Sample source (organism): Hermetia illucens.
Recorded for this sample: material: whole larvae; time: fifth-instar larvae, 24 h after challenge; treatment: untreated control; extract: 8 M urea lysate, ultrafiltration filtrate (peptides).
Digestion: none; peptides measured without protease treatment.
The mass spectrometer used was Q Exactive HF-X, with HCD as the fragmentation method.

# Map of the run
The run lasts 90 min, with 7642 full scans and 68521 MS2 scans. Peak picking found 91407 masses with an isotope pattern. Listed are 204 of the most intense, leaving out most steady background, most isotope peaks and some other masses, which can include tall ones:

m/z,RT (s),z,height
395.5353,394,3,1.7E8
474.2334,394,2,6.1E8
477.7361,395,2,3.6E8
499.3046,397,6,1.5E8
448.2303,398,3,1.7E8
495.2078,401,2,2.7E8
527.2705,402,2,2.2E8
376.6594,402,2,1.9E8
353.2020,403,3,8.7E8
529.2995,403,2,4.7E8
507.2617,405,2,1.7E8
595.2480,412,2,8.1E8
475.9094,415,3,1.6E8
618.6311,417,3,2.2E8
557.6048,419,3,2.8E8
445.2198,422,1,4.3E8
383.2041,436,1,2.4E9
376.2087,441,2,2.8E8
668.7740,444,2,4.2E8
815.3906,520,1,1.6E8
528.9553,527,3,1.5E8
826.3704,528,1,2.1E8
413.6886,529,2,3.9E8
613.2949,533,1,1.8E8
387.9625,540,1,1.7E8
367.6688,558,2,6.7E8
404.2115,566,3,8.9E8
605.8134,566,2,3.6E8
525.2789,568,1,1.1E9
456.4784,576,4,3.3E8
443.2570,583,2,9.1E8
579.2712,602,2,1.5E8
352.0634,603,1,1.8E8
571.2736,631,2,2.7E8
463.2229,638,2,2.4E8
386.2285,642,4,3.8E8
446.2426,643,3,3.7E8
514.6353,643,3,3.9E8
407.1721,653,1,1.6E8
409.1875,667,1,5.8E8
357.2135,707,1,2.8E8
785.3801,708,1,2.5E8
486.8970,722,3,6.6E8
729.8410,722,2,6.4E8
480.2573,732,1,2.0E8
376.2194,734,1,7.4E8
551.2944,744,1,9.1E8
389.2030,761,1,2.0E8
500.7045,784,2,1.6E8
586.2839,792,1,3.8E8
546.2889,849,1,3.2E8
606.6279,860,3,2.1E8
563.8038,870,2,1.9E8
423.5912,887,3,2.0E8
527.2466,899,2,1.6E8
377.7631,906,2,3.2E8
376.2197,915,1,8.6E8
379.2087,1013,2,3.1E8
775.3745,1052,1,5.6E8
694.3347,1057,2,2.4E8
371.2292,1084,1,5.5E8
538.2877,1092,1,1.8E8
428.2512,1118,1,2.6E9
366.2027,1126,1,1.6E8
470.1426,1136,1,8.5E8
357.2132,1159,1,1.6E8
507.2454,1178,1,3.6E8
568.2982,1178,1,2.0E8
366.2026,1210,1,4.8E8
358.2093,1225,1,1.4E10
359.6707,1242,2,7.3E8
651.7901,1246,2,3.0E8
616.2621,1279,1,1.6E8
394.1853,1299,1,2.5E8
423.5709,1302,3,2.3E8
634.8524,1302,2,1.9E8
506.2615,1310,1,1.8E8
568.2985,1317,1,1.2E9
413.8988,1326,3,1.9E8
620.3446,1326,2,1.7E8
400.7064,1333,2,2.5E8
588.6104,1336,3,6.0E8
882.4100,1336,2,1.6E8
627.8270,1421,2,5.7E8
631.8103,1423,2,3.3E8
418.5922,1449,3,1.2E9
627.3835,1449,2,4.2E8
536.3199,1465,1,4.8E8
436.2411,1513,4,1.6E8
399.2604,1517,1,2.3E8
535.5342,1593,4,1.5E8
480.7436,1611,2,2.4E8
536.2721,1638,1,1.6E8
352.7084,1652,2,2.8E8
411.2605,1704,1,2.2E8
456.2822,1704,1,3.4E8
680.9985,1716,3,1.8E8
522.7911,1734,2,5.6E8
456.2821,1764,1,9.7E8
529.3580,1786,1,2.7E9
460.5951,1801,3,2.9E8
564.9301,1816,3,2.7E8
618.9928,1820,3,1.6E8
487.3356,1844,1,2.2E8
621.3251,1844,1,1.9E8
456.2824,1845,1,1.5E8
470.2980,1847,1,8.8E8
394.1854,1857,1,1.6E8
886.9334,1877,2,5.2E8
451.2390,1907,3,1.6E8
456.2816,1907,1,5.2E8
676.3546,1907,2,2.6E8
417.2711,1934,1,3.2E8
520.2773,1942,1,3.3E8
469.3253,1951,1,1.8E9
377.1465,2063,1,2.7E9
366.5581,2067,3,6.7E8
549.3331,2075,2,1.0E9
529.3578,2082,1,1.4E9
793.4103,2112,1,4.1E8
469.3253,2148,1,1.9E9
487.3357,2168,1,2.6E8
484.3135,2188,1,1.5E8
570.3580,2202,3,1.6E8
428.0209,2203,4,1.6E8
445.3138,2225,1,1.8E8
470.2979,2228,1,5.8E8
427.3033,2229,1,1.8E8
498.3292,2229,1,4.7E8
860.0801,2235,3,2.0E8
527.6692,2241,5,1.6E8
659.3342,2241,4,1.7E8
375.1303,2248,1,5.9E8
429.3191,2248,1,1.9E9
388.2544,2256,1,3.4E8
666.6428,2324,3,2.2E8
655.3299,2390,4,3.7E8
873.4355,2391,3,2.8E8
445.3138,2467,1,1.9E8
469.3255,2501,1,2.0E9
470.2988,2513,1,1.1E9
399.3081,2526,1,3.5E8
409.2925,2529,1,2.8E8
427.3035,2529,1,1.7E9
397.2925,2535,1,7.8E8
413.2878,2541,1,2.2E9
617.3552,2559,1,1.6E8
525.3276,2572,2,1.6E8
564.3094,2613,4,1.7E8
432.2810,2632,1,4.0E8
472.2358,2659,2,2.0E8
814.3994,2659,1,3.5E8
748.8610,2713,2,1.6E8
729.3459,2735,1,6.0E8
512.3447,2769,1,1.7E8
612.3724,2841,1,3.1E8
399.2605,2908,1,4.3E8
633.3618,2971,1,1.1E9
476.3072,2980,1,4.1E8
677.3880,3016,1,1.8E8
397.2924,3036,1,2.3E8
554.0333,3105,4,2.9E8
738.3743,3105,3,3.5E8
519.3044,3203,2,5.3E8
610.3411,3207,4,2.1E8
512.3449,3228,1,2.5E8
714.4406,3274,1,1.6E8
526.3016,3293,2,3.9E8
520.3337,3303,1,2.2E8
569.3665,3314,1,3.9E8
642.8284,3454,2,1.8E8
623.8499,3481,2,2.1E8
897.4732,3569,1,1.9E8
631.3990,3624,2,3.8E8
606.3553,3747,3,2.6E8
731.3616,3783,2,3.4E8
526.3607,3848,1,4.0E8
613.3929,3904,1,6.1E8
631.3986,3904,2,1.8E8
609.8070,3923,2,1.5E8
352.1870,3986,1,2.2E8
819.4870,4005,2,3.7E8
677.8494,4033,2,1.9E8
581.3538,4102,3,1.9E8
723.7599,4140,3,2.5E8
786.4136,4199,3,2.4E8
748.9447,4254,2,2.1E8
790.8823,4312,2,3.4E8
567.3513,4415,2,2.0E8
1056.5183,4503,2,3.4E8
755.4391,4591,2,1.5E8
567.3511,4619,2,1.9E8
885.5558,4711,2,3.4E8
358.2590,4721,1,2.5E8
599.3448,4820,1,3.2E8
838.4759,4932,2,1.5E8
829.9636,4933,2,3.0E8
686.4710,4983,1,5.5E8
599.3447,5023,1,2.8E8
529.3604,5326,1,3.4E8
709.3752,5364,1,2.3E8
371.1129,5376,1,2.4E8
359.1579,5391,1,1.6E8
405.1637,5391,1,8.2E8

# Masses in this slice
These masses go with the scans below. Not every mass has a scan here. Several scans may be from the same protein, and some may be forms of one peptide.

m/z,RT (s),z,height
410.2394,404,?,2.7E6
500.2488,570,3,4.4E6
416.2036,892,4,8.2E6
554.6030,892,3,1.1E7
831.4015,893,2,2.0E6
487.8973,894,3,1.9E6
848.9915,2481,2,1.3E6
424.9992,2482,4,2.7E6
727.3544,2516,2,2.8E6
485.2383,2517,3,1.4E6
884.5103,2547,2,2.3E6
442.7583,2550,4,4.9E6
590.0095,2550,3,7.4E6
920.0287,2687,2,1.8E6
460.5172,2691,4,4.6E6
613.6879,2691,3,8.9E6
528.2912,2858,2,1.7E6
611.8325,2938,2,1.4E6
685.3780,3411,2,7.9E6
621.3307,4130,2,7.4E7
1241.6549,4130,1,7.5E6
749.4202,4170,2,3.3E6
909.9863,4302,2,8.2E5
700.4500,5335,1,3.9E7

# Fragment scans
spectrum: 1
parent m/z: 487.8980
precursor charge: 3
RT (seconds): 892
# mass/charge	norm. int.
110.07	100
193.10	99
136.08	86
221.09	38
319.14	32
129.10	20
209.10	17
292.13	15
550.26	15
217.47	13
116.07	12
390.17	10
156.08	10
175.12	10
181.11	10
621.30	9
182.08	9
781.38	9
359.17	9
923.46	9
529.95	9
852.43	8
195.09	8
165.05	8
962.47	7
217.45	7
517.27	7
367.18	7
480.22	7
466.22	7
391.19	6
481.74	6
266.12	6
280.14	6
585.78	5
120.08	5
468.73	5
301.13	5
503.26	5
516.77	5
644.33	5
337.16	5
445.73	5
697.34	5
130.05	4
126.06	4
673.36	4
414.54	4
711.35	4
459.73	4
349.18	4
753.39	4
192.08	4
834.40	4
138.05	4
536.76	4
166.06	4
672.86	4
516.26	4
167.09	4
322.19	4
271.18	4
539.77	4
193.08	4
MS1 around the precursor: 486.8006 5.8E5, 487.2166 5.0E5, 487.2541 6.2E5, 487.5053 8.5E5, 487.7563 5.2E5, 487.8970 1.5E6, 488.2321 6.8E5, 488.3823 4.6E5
Rank 1: GYAAHGAHGHLAHY
Posterior probability: 0.99
Source protein: Uncharacterized protein (HERILL_LOCUS3876, A0A7R8UH19)
Interpreted peaks: H immonium 110.07, Y immonium 136.08, int. HG-CO 167.09, int. AH-CO 181.11, y1 182.08, a2 193.10, int. HG 195.09, int. AH 209.10, b2 221.09, int. AHG 266.12, int. AAH 280.14, b3 292.13, y2-H2O 301.13, y2 319.14, int. HLA 322.19, int. AAHG 337.16, y6++ 349.18, y12+++ 414.54, b10++ 480.22, y9++ 481.74, y4 503.26, b11++ 536.76, y10++ 550.26, y11++ 585.78, y12++ 621.30, y6 697.34, y7 834.40, y9 962.47

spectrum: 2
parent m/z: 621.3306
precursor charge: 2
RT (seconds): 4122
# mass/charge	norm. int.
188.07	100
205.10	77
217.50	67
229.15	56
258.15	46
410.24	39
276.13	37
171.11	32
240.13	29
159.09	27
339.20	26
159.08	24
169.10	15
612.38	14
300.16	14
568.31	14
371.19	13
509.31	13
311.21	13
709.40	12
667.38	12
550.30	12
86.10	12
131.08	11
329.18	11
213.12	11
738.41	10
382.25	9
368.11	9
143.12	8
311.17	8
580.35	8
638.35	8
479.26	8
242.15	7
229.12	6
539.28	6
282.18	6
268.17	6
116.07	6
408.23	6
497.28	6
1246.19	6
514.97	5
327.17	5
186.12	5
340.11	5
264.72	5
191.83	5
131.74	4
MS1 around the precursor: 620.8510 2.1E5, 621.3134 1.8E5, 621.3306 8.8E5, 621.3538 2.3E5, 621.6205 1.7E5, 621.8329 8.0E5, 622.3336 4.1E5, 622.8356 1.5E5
Rank 1: SAVAPAAVAVEAW
Posterior probability: 0.99
Source protein: Cuticle protein 16.5 (HERILL_LOCUS4692, A0A7R8UJA8)
Interpreted peaks: a2 131.08, b2 159.08, W immonium 159.09, y1 205.10, b3-H2O 240.13, int. AVA 242.15, b3 258.15, int. VAP 268.17, y2 276.13, int. AVE 300.16, b4-H2O 311.17, b4 329.18, int. AVAP 339.20, int. AVEA 371.19, b5-H2O 408.23, int. PAAVA 410.24, b6-H2O 479.26, int. PAAVAV 509.31, b7-H2O 550.30, b7 568.31, b8 667.38, b9 738.41

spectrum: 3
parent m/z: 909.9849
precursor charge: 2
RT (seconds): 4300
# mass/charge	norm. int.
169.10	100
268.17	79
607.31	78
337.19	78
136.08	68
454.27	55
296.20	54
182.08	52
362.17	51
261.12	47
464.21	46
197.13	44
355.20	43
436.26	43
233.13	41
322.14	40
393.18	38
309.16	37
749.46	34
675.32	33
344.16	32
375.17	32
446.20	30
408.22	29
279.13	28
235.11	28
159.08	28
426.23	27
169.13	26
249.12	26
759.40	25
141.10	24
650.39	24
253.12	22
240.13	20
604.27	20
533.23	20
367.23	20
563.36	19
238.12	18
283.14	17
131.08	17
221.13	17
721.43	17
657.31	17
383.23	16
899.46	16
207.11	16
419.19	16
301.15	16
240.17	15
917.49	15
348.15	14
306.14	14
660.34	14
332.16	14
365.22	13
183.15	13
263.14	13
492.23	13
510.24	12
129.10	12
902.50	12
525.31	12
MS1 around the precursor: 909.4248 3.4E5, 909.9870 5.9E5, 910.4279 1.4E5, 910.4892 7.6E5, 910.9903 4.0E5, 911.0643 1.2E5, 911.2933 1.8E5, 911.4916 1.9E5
Rank 1: SAYAAPVVSAPVVPAVSAY
Posterior probability: 0.99
Source protein: Cuticle protein 16.5 (HERILL_LOCUS4692, A0A7R8UJA8)
Interpreted peaks: a2 131.08, Y immonium 136.08, b2 159.08, y1 182.08, y2-H2O 235.11, int. AAP 240.13, y2 253.12, int. APV 268.17, int. PVV 296.20, int. AYA 306.14, b3 322.14, int. VSAP 355.20, int. APVV 367.23, b4-H2O 375.17, int. PVVS 383.23, b4 393.18, b5-H2O 446.20, int. PVVSA 454.27, b5 464.21, int. PVVPAV 563.36, y6 607.31, b7 660.34, b8 759.40, b10-H2O 899.46, y9 902.50

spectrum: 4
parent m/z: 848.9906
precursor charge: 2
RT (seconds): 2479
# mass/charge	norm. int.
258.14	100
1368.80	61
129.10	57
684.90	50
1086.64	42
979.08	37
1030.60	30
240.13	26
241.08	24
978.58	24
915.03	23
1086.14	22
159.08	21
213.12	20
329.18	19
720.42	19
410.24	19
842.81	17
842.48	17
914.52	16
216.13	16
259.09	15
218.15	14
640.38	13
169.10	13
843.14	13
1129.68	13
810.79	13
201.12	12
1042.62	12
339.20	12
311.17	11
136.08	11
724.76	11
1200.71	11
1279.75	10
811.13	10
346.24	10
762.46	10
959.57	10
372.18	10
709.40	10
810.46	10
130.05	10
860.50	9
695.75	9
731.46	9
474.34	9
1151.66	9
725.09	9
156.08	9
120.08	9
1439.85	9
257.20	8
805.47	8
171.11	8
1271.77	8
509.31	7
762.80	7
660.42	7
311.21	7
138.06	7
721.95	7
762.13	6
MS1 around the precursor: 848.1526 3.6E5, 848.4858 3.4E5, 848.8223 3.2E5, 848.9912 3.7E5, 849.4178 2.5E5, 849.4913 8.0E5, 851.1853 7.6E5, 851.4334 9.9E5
Relative to scan 2, this peptide measures about 455.32 Da heavier. The peaks in common include scan 2's b2, b3 and b4. Moved by the same mass: that scan's y1 to 660.42 (y5 here), y2 to 731.46 (y6 here).
Rank 1: SAVAPAAVAVEAWKKKA
Posterior probability: 0.99
Source protein: Cuticle protein 16.5 (HERILL_LOCUS4692, A0A7R8UJA8)
Interpreted peaks: b2 159.08, int. AP 169.10, int. AV 171.11, y2-NH3 201.12, y2 218.15, b3-H2O 240.13, int. KK 257.20, b3 258.14, b4-H2O 311.17, b4 329.18, int. AVAP 339.20, y3 346.24, int. PAAVA 410.24, y4 474.34, y5 660.42, y13++ 684.90, y14++ 720.42, y6 731.46, y16++ 805.47, y7-H2O 842.48, y7 860.50, y8 959.57, y9 1030.60, y10 1129.68, y11 1200.71, y12 1271.77, y13 1368.80, y14 1439.85

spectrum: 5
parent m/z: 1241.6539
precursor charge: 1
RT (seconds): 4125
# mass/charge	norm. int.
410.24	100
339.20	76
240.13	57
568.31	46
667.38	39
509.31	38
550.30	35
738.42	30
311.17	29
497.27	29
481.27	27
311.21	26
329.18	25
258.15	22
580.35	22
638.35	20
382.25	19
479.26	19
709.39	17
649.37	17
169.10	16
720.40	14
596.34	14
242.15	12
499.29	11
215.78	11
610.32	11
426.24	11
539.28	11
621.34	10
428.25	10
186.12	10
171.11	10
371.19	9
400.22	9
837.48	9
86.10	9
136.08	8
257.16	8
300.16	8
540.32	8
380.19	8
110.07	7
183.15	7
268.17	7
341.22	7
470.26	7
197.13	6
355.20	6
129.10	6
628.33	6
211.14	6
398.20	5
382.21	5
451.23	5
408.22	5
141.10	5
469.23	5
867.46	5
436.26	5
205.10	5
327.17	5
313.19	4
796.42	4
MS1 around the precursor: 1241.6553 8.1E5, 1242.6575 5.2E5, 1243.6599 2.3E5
Same neutral mass as scan 2, in a different charge state and at about the same time. Recurring here: scan 2's b3, b4, b7, b8, b9 and y1.
Rank 1: SAVAPAAVAVEAW
Posterior probability: 0.99
Source protein: Cuticle protein 16.5 (HERILL_LOCUS4692, A0A7R8UJA8)
Interpreted peaks: y1 205.10, int. APA 240.13, int. AVA 242.15, b3 258.15, int. VAP 268.17, int. AVE 300.16, int. APAA 311.17, int. AAVA 313.19, b4 329.18, int. AVAP 339.20, int. AVAV 341.22, int. AVEA 371.19, int. PAAVA 410.24, b5 426.24, b6-H2O 479.26, b6 497.27, int. PAAVAV 509.31, a7 540.32, b7-H2O 550.30, b7 568.31, b8-H2O 649.37, b8 667.38, b9-H2O 720.40, b9 738.42, b10 837.48

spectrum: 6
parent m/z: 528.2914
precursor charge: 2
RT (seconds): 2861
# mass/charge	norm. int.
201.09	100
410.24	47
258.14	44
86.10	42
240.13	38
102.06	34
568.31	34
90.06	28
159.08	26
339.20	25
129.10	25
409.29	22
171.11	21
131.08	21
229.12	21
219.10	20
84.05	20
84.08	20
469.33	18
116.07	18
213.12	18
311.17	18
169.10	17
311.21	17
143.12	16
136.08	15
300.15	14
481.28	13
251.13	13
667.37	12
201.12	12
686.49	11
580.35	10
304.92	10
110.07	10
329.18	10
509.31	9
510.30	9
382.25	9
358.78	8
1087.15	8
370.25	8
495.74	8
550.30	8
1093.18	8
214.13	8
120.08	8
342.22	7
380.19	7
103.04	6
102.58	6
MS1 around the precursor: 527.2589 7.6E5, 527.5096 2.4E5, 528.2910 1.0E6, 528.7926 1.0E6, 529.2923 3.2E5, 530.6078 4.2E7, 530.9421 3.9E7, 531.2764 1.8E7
Compared with scan 5, the neutral mass is about 186.08 Da lighter. Shared peaks include scan 5's b3, b4, b7 and b8.
Rank 1: SAVAPAAVAVEA
Posterior probability: 0.98
Source protein: Cuticle protein 16.5 (HERILL_LOCUS4692, A0A7R8UJA8)
Interpreted peaks: E-H2O immonium 84.05, y1 90.06, E immonium 102.06, a2 131.08, b2 159.08, y2-H2O 201.09, y2 219.10, b3-H2O 240.13, b3 258.14, y3-H2O 300.15, b4-H2O 311.17, b4 329.18, int. AVAP 339.20, int. PAAVA 410.24, int. PAAVAV 509.31, b7-H2O 550.30, b7 568.31, b8 667.37

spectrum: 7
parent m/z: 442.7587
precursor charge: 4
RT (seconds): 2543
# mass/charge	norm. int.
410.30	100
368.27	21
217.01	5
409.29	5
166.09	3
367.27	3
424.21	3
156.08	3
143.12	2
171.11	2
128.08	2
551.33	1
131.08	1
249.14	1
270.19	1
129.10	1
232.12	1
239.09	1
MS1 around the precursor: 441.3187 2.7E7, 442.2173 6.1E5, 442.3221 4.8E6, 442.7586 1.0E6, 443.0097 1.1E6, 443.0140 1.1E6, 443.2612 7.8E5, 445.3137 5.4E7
Rank 1: SAVAPAAVAVEAWKKKAA
Posterior probability: 0.60
Source protein: Cuticle protein 16.5 (HERILL_LOCUS4692, A0A7R8UJA8), if the peptide is right
Interpreted peaks: a2 131.08, y10++ 551.33

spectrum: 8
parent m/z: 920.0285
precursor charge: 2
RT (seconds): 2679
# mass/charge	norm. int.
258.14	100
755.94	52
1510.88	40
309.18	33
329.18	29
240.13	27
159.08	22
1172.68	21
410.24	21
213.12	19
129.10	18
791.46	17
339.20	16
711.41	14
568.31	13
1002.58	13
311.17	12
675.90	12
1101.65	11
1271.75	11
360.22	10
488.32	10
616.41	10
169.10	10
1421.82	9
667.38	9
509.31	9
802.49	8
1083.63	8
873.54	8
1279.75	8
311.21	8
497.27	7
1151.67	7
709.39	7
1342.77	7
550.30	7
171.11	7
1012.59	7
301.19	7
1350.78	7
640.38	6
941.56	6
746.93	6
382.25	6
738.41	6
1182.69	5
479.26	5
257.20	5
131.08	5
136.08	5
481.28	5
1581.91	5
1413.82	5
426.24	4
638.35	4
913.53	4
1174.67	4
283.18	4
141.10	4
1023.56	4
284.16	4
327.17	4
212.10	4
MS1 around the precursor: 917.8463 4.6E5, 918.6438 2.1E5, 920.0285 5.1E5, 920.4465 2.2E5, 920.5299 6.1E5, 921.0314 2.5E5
Against scan 4, the neutral mass is about 142.08 Da heavier. The peaks in common include that scan's b2, b3 and b4. Moved by the same mass: scan 4's y2 to 360.22 (y4 here), y3 to 488.32 (y5 here), y4 to 616.41 (y6 here), y5 to 802.49 (y7 here), y6 to 873.54 (y8 here).
Rank 1: SAVAPAAVAVEAWKKKAAA
Posterior probability: 0.99
Source protein: Cuticle protein 16.5 (HERILL_LOCUS4692, A0A7R8UJA8)
Interpreted peaks: a2 131.08, int. AP-CO 141.10, b2 159.08, int. AP 169.10, int. AV 171.11, b3-H2O 240.13, int. KK 257.20, b3 258.14, a4 301.19, b4-H2O 311.17, b4 329.18, int. AVAP 339.20, y4 360.22, int. PAAVA 410.24, b5 426.24, b6-H2O 479.26, y5 488.32, b6 497.27, int. PAAVAV 509.31, b7-H2O 550.30, b7 568.31, y6 616.41, b8 667.38, b9 738.41, y15-H2O++ 746.93, y15++ 755.94, y16++ 791.46, y7 802.49, y8 873.54, y9 1002.58, y10-H2O 1083.63, y10 1101.65, y11 1172.68, y12 1271.75, y13 1342.77, y14 1413.82, y15 1510.88, y16 1581.91

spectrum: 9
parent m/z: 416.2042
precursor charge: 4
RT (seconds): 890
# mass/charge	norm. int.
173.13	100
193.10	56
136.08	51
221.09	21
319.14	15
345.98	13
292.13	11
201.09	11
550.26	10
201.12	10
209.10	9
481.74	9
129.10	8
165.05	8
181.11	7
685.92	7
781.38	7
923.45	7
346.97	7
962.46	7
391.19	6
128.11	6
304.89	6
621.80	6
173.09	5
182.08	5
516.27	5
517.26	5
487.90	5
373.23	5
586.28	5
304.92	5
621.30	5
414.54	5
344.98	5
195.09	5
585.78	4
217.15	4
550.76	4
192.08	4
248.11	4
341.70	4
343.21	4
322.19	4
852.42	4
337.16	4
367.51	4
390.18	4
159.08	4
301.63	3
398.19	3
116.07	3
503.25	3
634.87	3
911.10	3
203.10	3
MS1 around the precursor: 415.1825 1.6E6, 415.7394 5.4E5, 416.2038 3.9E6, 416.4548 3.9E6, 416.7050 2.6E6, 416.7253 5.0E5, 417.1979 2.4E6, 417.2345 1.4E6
Against scan 1, this peptide measures about 200.12 Da heavier. The peaks in common include that scan's y2, y4, y9, y9++, y10++, y11++, y12++ and y12+++.
Rank 1: SLGYAAHGAHGHLAHY
Posterior probability: 0.99
Source protein: Uncharacterized protein (HERILL_LOCUS3876, A0A7R8UH19)
Interpreted peaks: Y immonium 136.08, a2 173.13, int. AH-CO 181.11, y1 182.08, int. GY-CO 193.10, int. HG 195.09, b2 201.12, int. AH 209.10, int. GY 221.09, int. GYA 292.13, y2 319.14, int. HLA 322.19, int. AAHG 337.16, y3 390.18, y12+++ 414.54, y9++ 481.74, y14+++ 487.90, y4 503.25, y10++ 550.26, y11++ 585.78, y11++ isotope 586.28, y12++ 621.30, y12++ isotope 621.80, y9 962.46

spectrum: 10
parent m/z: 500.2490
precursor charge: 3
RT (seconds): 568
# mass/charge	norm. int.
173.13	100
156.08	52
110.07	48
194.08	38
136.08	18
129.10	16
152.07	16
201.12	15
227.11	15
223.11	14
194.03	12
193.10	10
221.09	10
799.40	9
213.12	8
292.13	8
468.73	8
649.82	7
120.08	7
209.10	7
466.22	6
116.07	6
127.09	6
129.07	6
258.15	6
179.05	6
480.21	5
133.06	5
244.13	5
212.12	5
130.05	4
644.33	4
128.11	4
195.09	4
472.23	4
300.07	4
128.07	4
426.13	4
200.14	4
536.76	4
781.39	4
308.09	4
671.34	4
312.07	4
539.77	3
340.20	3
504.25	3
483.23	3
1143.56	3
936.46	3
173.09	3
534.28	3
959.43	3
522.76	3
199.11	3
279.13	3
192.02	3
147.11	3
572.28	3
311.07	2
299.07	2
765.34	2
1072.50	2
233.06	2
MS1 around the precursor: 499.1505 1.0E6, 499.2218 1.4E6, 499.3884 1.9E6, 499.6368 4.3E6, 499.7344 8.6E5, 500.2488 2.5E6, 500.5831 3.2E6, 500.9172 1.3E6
Against scan 9, this peptide measures about 163.06 Da lighter. The peaks in common include scan 9's b2. Shifted by that mass, divided by the ion's charge: that scan's y2 to 156.08 (y1 here), y3 to 227.11 (y2 here), y4 to 340.20 (y3 here), y9 to 799.40 (y8 here), y10++ to 468.73 (y9++ here).
Rank 1: SLGYAAHGAHGHLAH
Posterior probability: 0.99
Source protein: Uncharacterized protein (HERILL_LOCUS3876, A0A7R8UH19)
Interpreted peaks: H immonium 110.07, int. GA 129.07, Y immonium 136.08, y1 156.08, a2 173.13, int. GY-CO 193.10, int. HG 195.09, b2 201.12, y2-H2O 209.10, int. GY 221.09, y2 227.11, b3 258.15, int. GYA 292.13, y3 340.20, y9++ 468.73, b10++ 483.23, y10++ 504.25, y5 534.28, y11++ 539.77, y13++ 649.82, y6 671.34, y8 799.40, y9 936.46

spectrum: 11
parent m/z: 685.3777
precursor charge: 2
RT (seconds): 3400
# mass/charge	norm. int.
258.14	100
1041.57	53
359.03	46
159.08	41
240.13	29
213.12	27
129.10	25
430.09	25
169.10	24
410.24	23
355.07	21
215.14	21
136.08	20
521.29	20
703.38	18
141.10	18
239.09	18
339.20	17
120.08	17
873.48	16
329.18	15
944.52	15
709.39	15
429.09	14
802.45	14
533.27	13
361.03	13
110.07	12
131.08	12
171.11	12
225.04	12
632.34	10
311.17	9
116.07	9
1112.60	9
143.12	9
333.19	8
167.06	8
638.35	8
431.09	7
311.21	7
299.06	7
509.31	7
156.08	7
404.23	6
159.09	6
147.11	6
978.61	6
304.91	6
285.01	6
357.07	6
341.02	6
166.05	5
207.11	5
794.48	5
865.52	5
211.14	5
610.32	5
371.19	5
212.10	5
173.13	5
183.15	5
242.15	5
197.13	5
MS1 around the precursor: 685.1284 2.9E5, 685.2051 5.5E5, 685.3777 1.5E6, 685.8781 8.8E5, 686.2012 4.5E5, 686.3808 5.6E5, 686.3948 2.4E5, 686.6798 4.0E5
Compared with scan 2, this peptide measures about 128.09 Da heavier. The peaks in common include scan 2's b2, b3 and b4. Shifted by that mass: that scan's y1 to 333.19 (y2 here), y2 to 404.23 (y3 here).
Rank 1: SAVAPAAVAVEAWK
Posterior probability: 0.99
Source protein: Cuticle protein 16.5 (HERILL_LOCUS4692, A0A7R8UJA8)
Interpreted peaks: y1-H2O 129.10, a2 131.08, int. AP-CO 141.10, int. AV-CO 143.12, y1 147.11, b2 159.08, W immonium 159.09, int. AP 169.10, int. AV 171.11, b3-H2O 240.13, int. AVA 242.15, b3 258.14, b4-H2O 311.17, b4 329.18, y2 333.19, int. AVAP 339.20, int. AVEA 371.19, y3 404.23, int. PAAVA 410.24, int. PAAVAV 509.31, y10++ 521.29, y4 533.27, y5 632.34, y6 703.38, y7 802.45, y8 873.48, y9 944.52, y10 1041.57

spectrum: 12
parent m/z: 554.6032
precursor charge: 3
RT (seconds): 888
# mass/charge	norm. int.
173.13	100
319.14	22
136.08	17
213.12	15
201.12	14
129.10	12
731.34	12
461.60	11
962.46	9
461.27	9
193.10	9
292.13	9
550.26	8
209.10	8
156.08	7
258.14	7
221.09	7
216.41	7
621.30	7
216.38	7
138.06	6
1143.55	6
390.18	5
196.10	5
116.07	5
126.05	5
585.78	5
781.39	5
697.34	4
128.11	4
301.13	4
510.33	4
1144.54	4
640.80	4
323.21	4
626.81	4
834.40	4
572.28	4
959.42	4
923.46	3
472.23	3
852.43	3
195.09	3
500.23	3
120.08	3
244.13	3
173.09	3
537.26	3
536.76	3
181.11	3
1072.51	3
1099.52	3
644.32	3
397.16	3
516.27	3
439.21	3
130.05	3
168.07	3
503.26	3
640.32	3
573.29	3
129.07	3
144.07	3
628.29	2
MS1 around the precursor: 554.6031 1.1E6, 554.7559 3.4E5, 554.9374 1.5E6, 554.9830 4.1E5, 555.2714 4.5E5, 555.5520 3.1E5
The same neutral mass as scan 9, at another charge and at about the same time. Recurring here: scan 9's b2, y2, y3, y4, y9, y10++, y11++ and y12++.
Rank 1: SLGYAAHGAHGHLAHY
Posterior probability: 0.99
Source protein: Uncharacterized protein (HERILL_LOCUS3876, A0A7R8UH19)
Interpreted peaks: int. GA 129.07, Y immonium 136.08, a2 173.13, int. AH-CO 181.11, int. GY-CO 193.10, int. HG 195.09, b2 201.12, int. AH 209.10, int. GY 221.09, b3 258.14, int. GYA 292.13, y2-H2O 301.13, y2 319.14, y3 390.18, y4 503.26, y10++ 550.26, y11++ 585.78, y12++ 621.30, y5 640.32, y6 697.34, y14++ 731.34, y7 834.40, y9 962.46, y10 1099.52

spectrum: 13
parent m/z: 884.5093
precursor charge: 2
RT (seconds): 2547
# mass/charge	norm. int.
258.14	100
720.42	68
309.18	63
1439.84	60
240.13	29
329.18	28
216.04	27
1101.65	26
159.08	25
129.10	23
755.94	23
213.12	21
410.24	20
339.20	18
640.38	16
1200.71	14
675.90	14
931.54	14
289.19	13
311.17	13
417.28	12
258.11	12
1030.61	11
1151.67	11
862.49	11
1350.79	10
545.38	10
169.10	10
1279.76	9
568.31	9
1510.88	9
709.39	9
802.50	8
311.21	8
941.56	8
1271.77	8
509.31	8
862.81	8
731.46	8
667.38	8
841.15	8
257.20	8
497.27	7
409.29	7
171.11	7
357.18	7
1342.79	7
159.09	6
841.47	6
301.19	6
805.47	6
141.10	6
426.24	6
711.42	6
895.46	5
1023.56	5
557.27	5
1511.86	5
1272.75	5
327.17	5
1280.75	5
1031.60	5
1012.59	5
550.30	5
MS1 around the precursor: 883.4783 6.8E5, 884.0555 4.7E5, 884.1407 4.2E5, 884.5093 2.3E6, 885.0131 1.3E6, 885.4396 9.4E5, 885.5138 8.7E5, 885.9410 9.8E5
Compared with scan 4, this peptide measures about 71.04 Da heavier. Shared peaks include scan 4's b2, b3 and b4. Shifted by that mass: that scan's y2 to 289.19 (y3 here), y3 to 417.28 (y4 here), y4 to 545.38 (y5 here), y5 to 731.46 (y6 here), y6 to 802.50 (y7 here).
Rank 1: SAVAPAAVAVEAWKKKAA
Posterior probability: 0.99
Source protein: Cuticle protein 16.5 (HERILL_LOCUS4692, A0A7R8UJA8)
Interpreted peaks: int. AP-CO 141.10, b2 159.08, W immonium 159.09, int. AP 169.10, int. AV 171.11, b3-H2O 240.13, int. KK 257.20, b3 258.14, y3 289.19, a4 301.19, b4-H2O 311.17, b4 329.18, int. AVAP 339.20, int. PAAVA 410.24, y4 417.28, b5 426.24, b6 497.27, int. PAAVAV 509.31, y5 545.38, b7-H2O 550.30, b7 568.31, b8 667.38, y14-H2O++ 711.42, y14++ 720.42, y6 731.46, y15++ 755.94, y7 802.50, y16++ 805.47, y8 931.54, y9-H2O 1012.59, y9 1030.61, y10 1101.65, y11 1200.71, y13 1342.79, y14 1439.84, y15 1510.88

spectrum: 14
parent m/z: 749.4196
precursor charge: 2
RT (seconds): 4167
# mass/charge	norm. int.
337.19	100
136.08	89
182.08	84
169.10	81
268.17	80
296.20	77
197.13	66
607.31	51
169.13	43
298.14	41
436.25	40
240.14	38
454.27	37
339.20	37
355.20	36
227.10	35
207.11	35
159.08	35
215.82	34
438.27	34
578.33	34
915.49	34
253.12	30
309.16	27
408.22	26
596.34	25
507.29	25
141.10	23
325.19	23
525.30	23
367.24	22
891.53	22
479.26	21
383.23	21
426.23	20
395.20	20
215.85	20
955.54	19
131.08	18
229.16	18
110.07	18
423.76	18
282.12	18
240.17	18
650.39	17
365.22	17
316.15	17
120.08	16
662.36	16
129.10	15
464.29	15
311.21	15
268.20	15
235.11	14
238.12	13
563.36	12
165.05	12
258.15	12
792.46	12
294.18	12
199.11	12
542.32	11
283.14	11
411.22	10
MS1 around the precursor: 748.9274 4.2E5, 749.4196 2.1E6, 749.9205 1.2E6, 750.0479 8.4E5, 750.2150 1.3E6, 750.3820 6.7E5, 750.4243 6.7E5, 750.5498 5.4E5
Against scan 3, this peptide measures about 321.13 Da lighter. Shared peaks include scan 3's y1, y2 and y6. Moved by the same mass: scan 3's b7 to 339.20 (b4 here), b8 to 438.27 (b5 here).
Rank 1: AAPVVSAPVVPAVSAY
Posterior probability: 0.99
Source protein: Cuticle protein 16.5 (HERILL_LOCUS4692, A0A7R8UJA8)
Interpreted peaks: Y immonium 136.08, y1 182.08, y2-H2O 235.11, b3 240.14, y2 253.12, int. VSA 258.15, int. APV 268.17, int. PVV 296.20, a4 311.21, b4 339.20, int. VSAP 355.20, int. APVV 367.24, int. PVVS 383.23, b5 438.27, int. PVVSA 454.27, int. PVVPA 464.29, b6-H2O 507.29, b6 525.30, int. PVVPAV 563.36, b7-H2O 578.33, b7 596.34, y6 607.31, b9 792.46, b10 891.53, y10-H2O 955.54

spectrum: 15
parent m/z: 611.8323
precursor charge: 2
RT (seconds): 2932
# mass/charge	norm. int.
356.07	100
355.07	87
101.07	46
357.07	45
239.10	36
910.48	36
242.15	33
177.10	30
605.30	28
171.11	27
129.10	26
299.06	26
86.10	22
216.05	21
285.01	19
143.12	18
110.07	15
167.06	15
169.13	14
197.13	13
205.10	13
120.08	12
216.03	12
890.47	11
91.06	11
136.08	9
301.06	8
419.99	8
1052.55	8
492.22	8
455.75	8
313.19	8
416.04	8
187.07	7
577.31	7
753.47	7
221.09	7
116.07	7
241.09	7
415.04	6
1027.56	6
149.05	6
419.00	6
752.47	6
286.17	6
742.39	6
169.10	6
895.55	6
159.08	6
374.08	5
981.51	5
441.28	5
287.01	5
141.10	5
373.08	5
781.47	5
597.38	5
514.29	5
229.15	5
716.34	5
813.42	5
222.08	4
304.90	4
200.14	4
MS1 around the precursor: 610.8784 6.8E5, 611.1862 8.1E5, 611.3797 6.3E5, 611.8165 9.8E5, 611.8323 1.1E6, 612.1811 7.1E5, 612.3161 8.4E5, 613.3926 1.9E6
Rank 1: AVAAPAIAAYHAP
Posterior probability: 0.50
Alternatives: AVAAPAFVRSAY, 0.40
More than one sequence is compatible with the scan.
Interpreted peaks for the leading candidate: L/I immonium 86.10, H immonium 110.07, y1 116.07, Y immonium 136.08, a2 143.12, y2-H2O 169.10, b2 171.11, b3 242.15, b4 313.19, y9++ 455.75, y7 742.39, y8 813.42, y9 910.48, y10 981.51, y11 1052.55

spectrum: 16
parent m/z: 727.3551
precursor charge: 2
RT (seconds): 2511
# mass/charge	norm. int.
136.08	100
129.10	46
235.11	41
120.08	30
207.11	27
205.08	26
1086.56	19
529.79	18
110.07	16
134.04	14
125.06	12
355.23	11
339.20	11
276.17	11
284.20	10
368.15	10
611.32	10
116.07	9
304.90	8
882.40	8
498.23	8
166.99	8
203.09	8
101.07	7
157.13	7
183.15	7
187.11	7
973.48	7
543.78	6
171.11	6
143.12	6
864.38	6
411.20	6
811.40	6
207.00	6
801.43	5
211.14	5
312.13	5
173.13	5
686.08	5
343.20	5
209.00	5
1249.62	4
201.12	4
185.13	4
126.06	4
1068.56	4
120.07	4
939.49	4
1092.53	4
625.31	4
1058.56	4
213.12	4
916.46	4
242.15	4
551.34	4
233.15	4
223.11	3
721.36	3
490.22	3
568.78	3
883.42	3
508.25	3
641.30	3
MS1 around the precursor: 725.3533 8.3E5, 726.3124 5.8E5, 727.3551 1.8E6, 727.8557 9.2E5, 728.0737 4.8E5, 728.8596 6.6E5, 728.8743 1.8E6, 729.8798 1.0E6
Rank 1: FKKFSYDGIYAD
Posterior probability: 0.99
Source protein: Uncharacterized protein (HERILL_LOCUS15715, A0A7R8V7G5)
Interpreted peaks: F immonium 120.08, y1 134.04, Y immonium 136.08, y2 205.08, b2 276.17, y3 368.15, b9++ 543.78, b4 551.34, b10++ 625.31, b6 801.43, b7 916.46, b8 973.48, b9-H2O 1068.56, b9 1086.56, b10 1249.62

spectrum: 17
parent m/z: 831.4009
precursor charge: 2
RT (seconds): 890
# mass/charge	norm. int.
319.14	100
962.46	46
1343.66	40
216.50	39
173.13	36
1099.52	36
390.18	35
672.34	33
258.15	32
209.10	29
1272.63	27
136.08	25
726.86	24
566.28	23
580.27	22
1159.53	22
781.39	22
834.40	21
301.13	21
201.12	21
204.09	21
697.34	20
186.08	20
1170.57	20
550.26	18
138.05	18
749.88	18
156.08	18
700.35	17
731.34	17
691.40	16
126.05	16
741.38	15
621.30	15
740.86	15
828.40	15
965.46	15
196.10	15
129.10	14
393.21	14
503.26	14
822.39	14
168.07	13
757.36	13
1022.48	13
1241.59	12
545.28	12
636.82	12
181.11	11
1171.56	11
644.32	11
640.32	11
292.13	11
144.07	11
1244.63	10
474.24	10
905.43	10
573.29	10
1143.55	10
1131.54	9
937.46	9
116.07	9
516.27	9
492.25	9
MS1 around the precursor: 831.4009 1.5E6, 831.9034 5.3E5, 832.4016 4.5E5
Same neutral mass as scan 9, in a different charge state and at about the same time. Shared peaks include scan 9's b2, y2, y3, y4, y9, y10++ and y12++.
Rank 1: SLGYAAHGAHGHLAHY
Posterior probability: 0.99
Source protein: Uncharacterized protein (HERILL_LOCUS3876, A0A7R8UH19)
Interpreted peaks: Y immonium 136.08, a2 173.13, int. AH-CO 181.11, b2 201.12, int. AH 209.10, b3 258.15, int. GYA 292.13, y2-H2O 301.13, y2 319.14, y3 390.18, b5-H2O 474.24, b5 492.25, y4 503.26, b6-H2O 545.28, y10++ 550.26, b12++ 580.27, y12++ 621.30, b13++ 636.82, y5 640.32, b14++ 672.34, y6 697.34, b7 700.35, y14++ 731.34, b15++ 740.86, b8 757.36, precursor-H2O++ 822.39, b9 828.40, y7 834.40, y8 905.43, y9 962.46, b10 965.46, b11 1022.48, y10 1099.52, b12 1159.53, y11 1170.57, y12 1241.59, a13 1244.63, b13 1272.63, b14 1343.66

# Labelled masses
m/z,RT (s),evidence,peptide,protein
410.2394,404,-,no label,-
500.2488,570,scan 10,SLGYAAHGAHGHLAH,Uncharacterized protein (A0A7R8UH19)
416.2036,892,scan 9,SLGYAAHGAHGHLAHY,Uncharacterized protein (A0A7R8UH19)
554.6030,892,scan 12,SLGYAAHGAHGHLAHY,Uncharacterized protein (A0A7R8UH19)
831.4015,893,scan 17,SLGYAAHGAHGHLAHY,Uncharacterized protein (A0A7R8UH19)
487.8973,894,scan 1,GYAAHGAHGHLAHY,Uncharacterized protein (A0A7R8UH19)
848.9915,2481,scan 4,SAVAPAAVAVEAWKKKA,Cuticle protein 16.5 (A0A7R8UJA8)
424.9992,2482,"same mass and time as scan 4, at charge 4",SAVAPAAVAVEAWKKKA,Cuticle protein 16.5 (A0A7R8UJA8)
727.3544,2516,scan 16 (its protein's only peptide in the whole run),FKKFSYDGIYAD,Uncharacterized protein (A0A7R8V7G5) (rests on one peptide)
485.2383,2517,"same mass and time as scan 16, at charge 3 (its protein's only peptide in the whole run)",FKKFSYDGIYAD,Uncharacterized protein (A0A7R8V7G5) (rests on one peptide)
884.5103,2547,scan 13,SAVAPAAVAVEAWKKKAA,Cuticle protein 16.5 (A0A7R8UJA8)
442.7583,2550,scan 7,SAVAPAAVAVEAWKKKAA (uncertain),"Cuticle protein 16.5 (A0A7R8UJA8), if the peptide is right"
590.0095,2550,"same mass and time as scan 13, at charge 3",SAVAPAAVAVEAWKKKAA,Cuticle protein 16.5 (A0A7R8UJA8)
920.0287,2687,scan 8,SAVAPAAVAVEAWKKKAAA,Cuticle protein 16.5 (A0A7R8UJA8)
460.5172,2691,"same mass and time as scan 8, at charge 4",SAVAPAAVAVEAWKKKAAA,Cuticle protein 16.5 (A0A7R8UJA8)
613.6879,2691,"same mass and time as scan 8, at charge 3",SAVAPAAVAVEAWKKKAAA,Cuticle protein 16.5 (A0A7R8UJA8)
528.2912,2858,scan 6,SAVAPAAVAVEA,Cuticle protein 16.5 (A0A7R8UJA8)
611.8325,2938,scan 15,AVAAPAIAAYHAP (only a guess),-
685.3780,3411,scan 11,SAVAPAAVAVEAWK,Cuticle protein 16.5 (A0A7R8UJA8)
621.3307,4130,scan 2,SAVAPAAVAVEAW,Cuticle protein 16.5 (A0A7R8UJA8)
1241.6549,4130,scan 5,SAVAPAAVAVEAW,Cuticle protein 16.5 (A0A7R8UJA8)
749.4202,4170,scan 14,AAPVVSAPVVPAVSAY,Cuticle protein 16.5 (A0A7R8UJA8)
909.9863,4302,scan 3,SAYAAPVVSAPVVPAVSAY,Cuticle protein 16.5 (A0A7R8UJA8)
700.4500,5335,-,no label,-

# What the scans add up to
- Scans 1, 9, 10, 12 and 17: 3 peptides of Uncharacterized protein (HERILL_LOCUS3876, A0A7R8UH19). These scans cover residues 190-205 of its 205 residues.
- Scans 2, 3, 4, 5, 6, 8, 11, 13 and 14: 8 peptides of Cuticle protein 16.5 (HERILL_LOCUS4692, A0A7R8UJA8). These scans cover residues 85-122 of its 122 residues. Scan 7 may belong here too.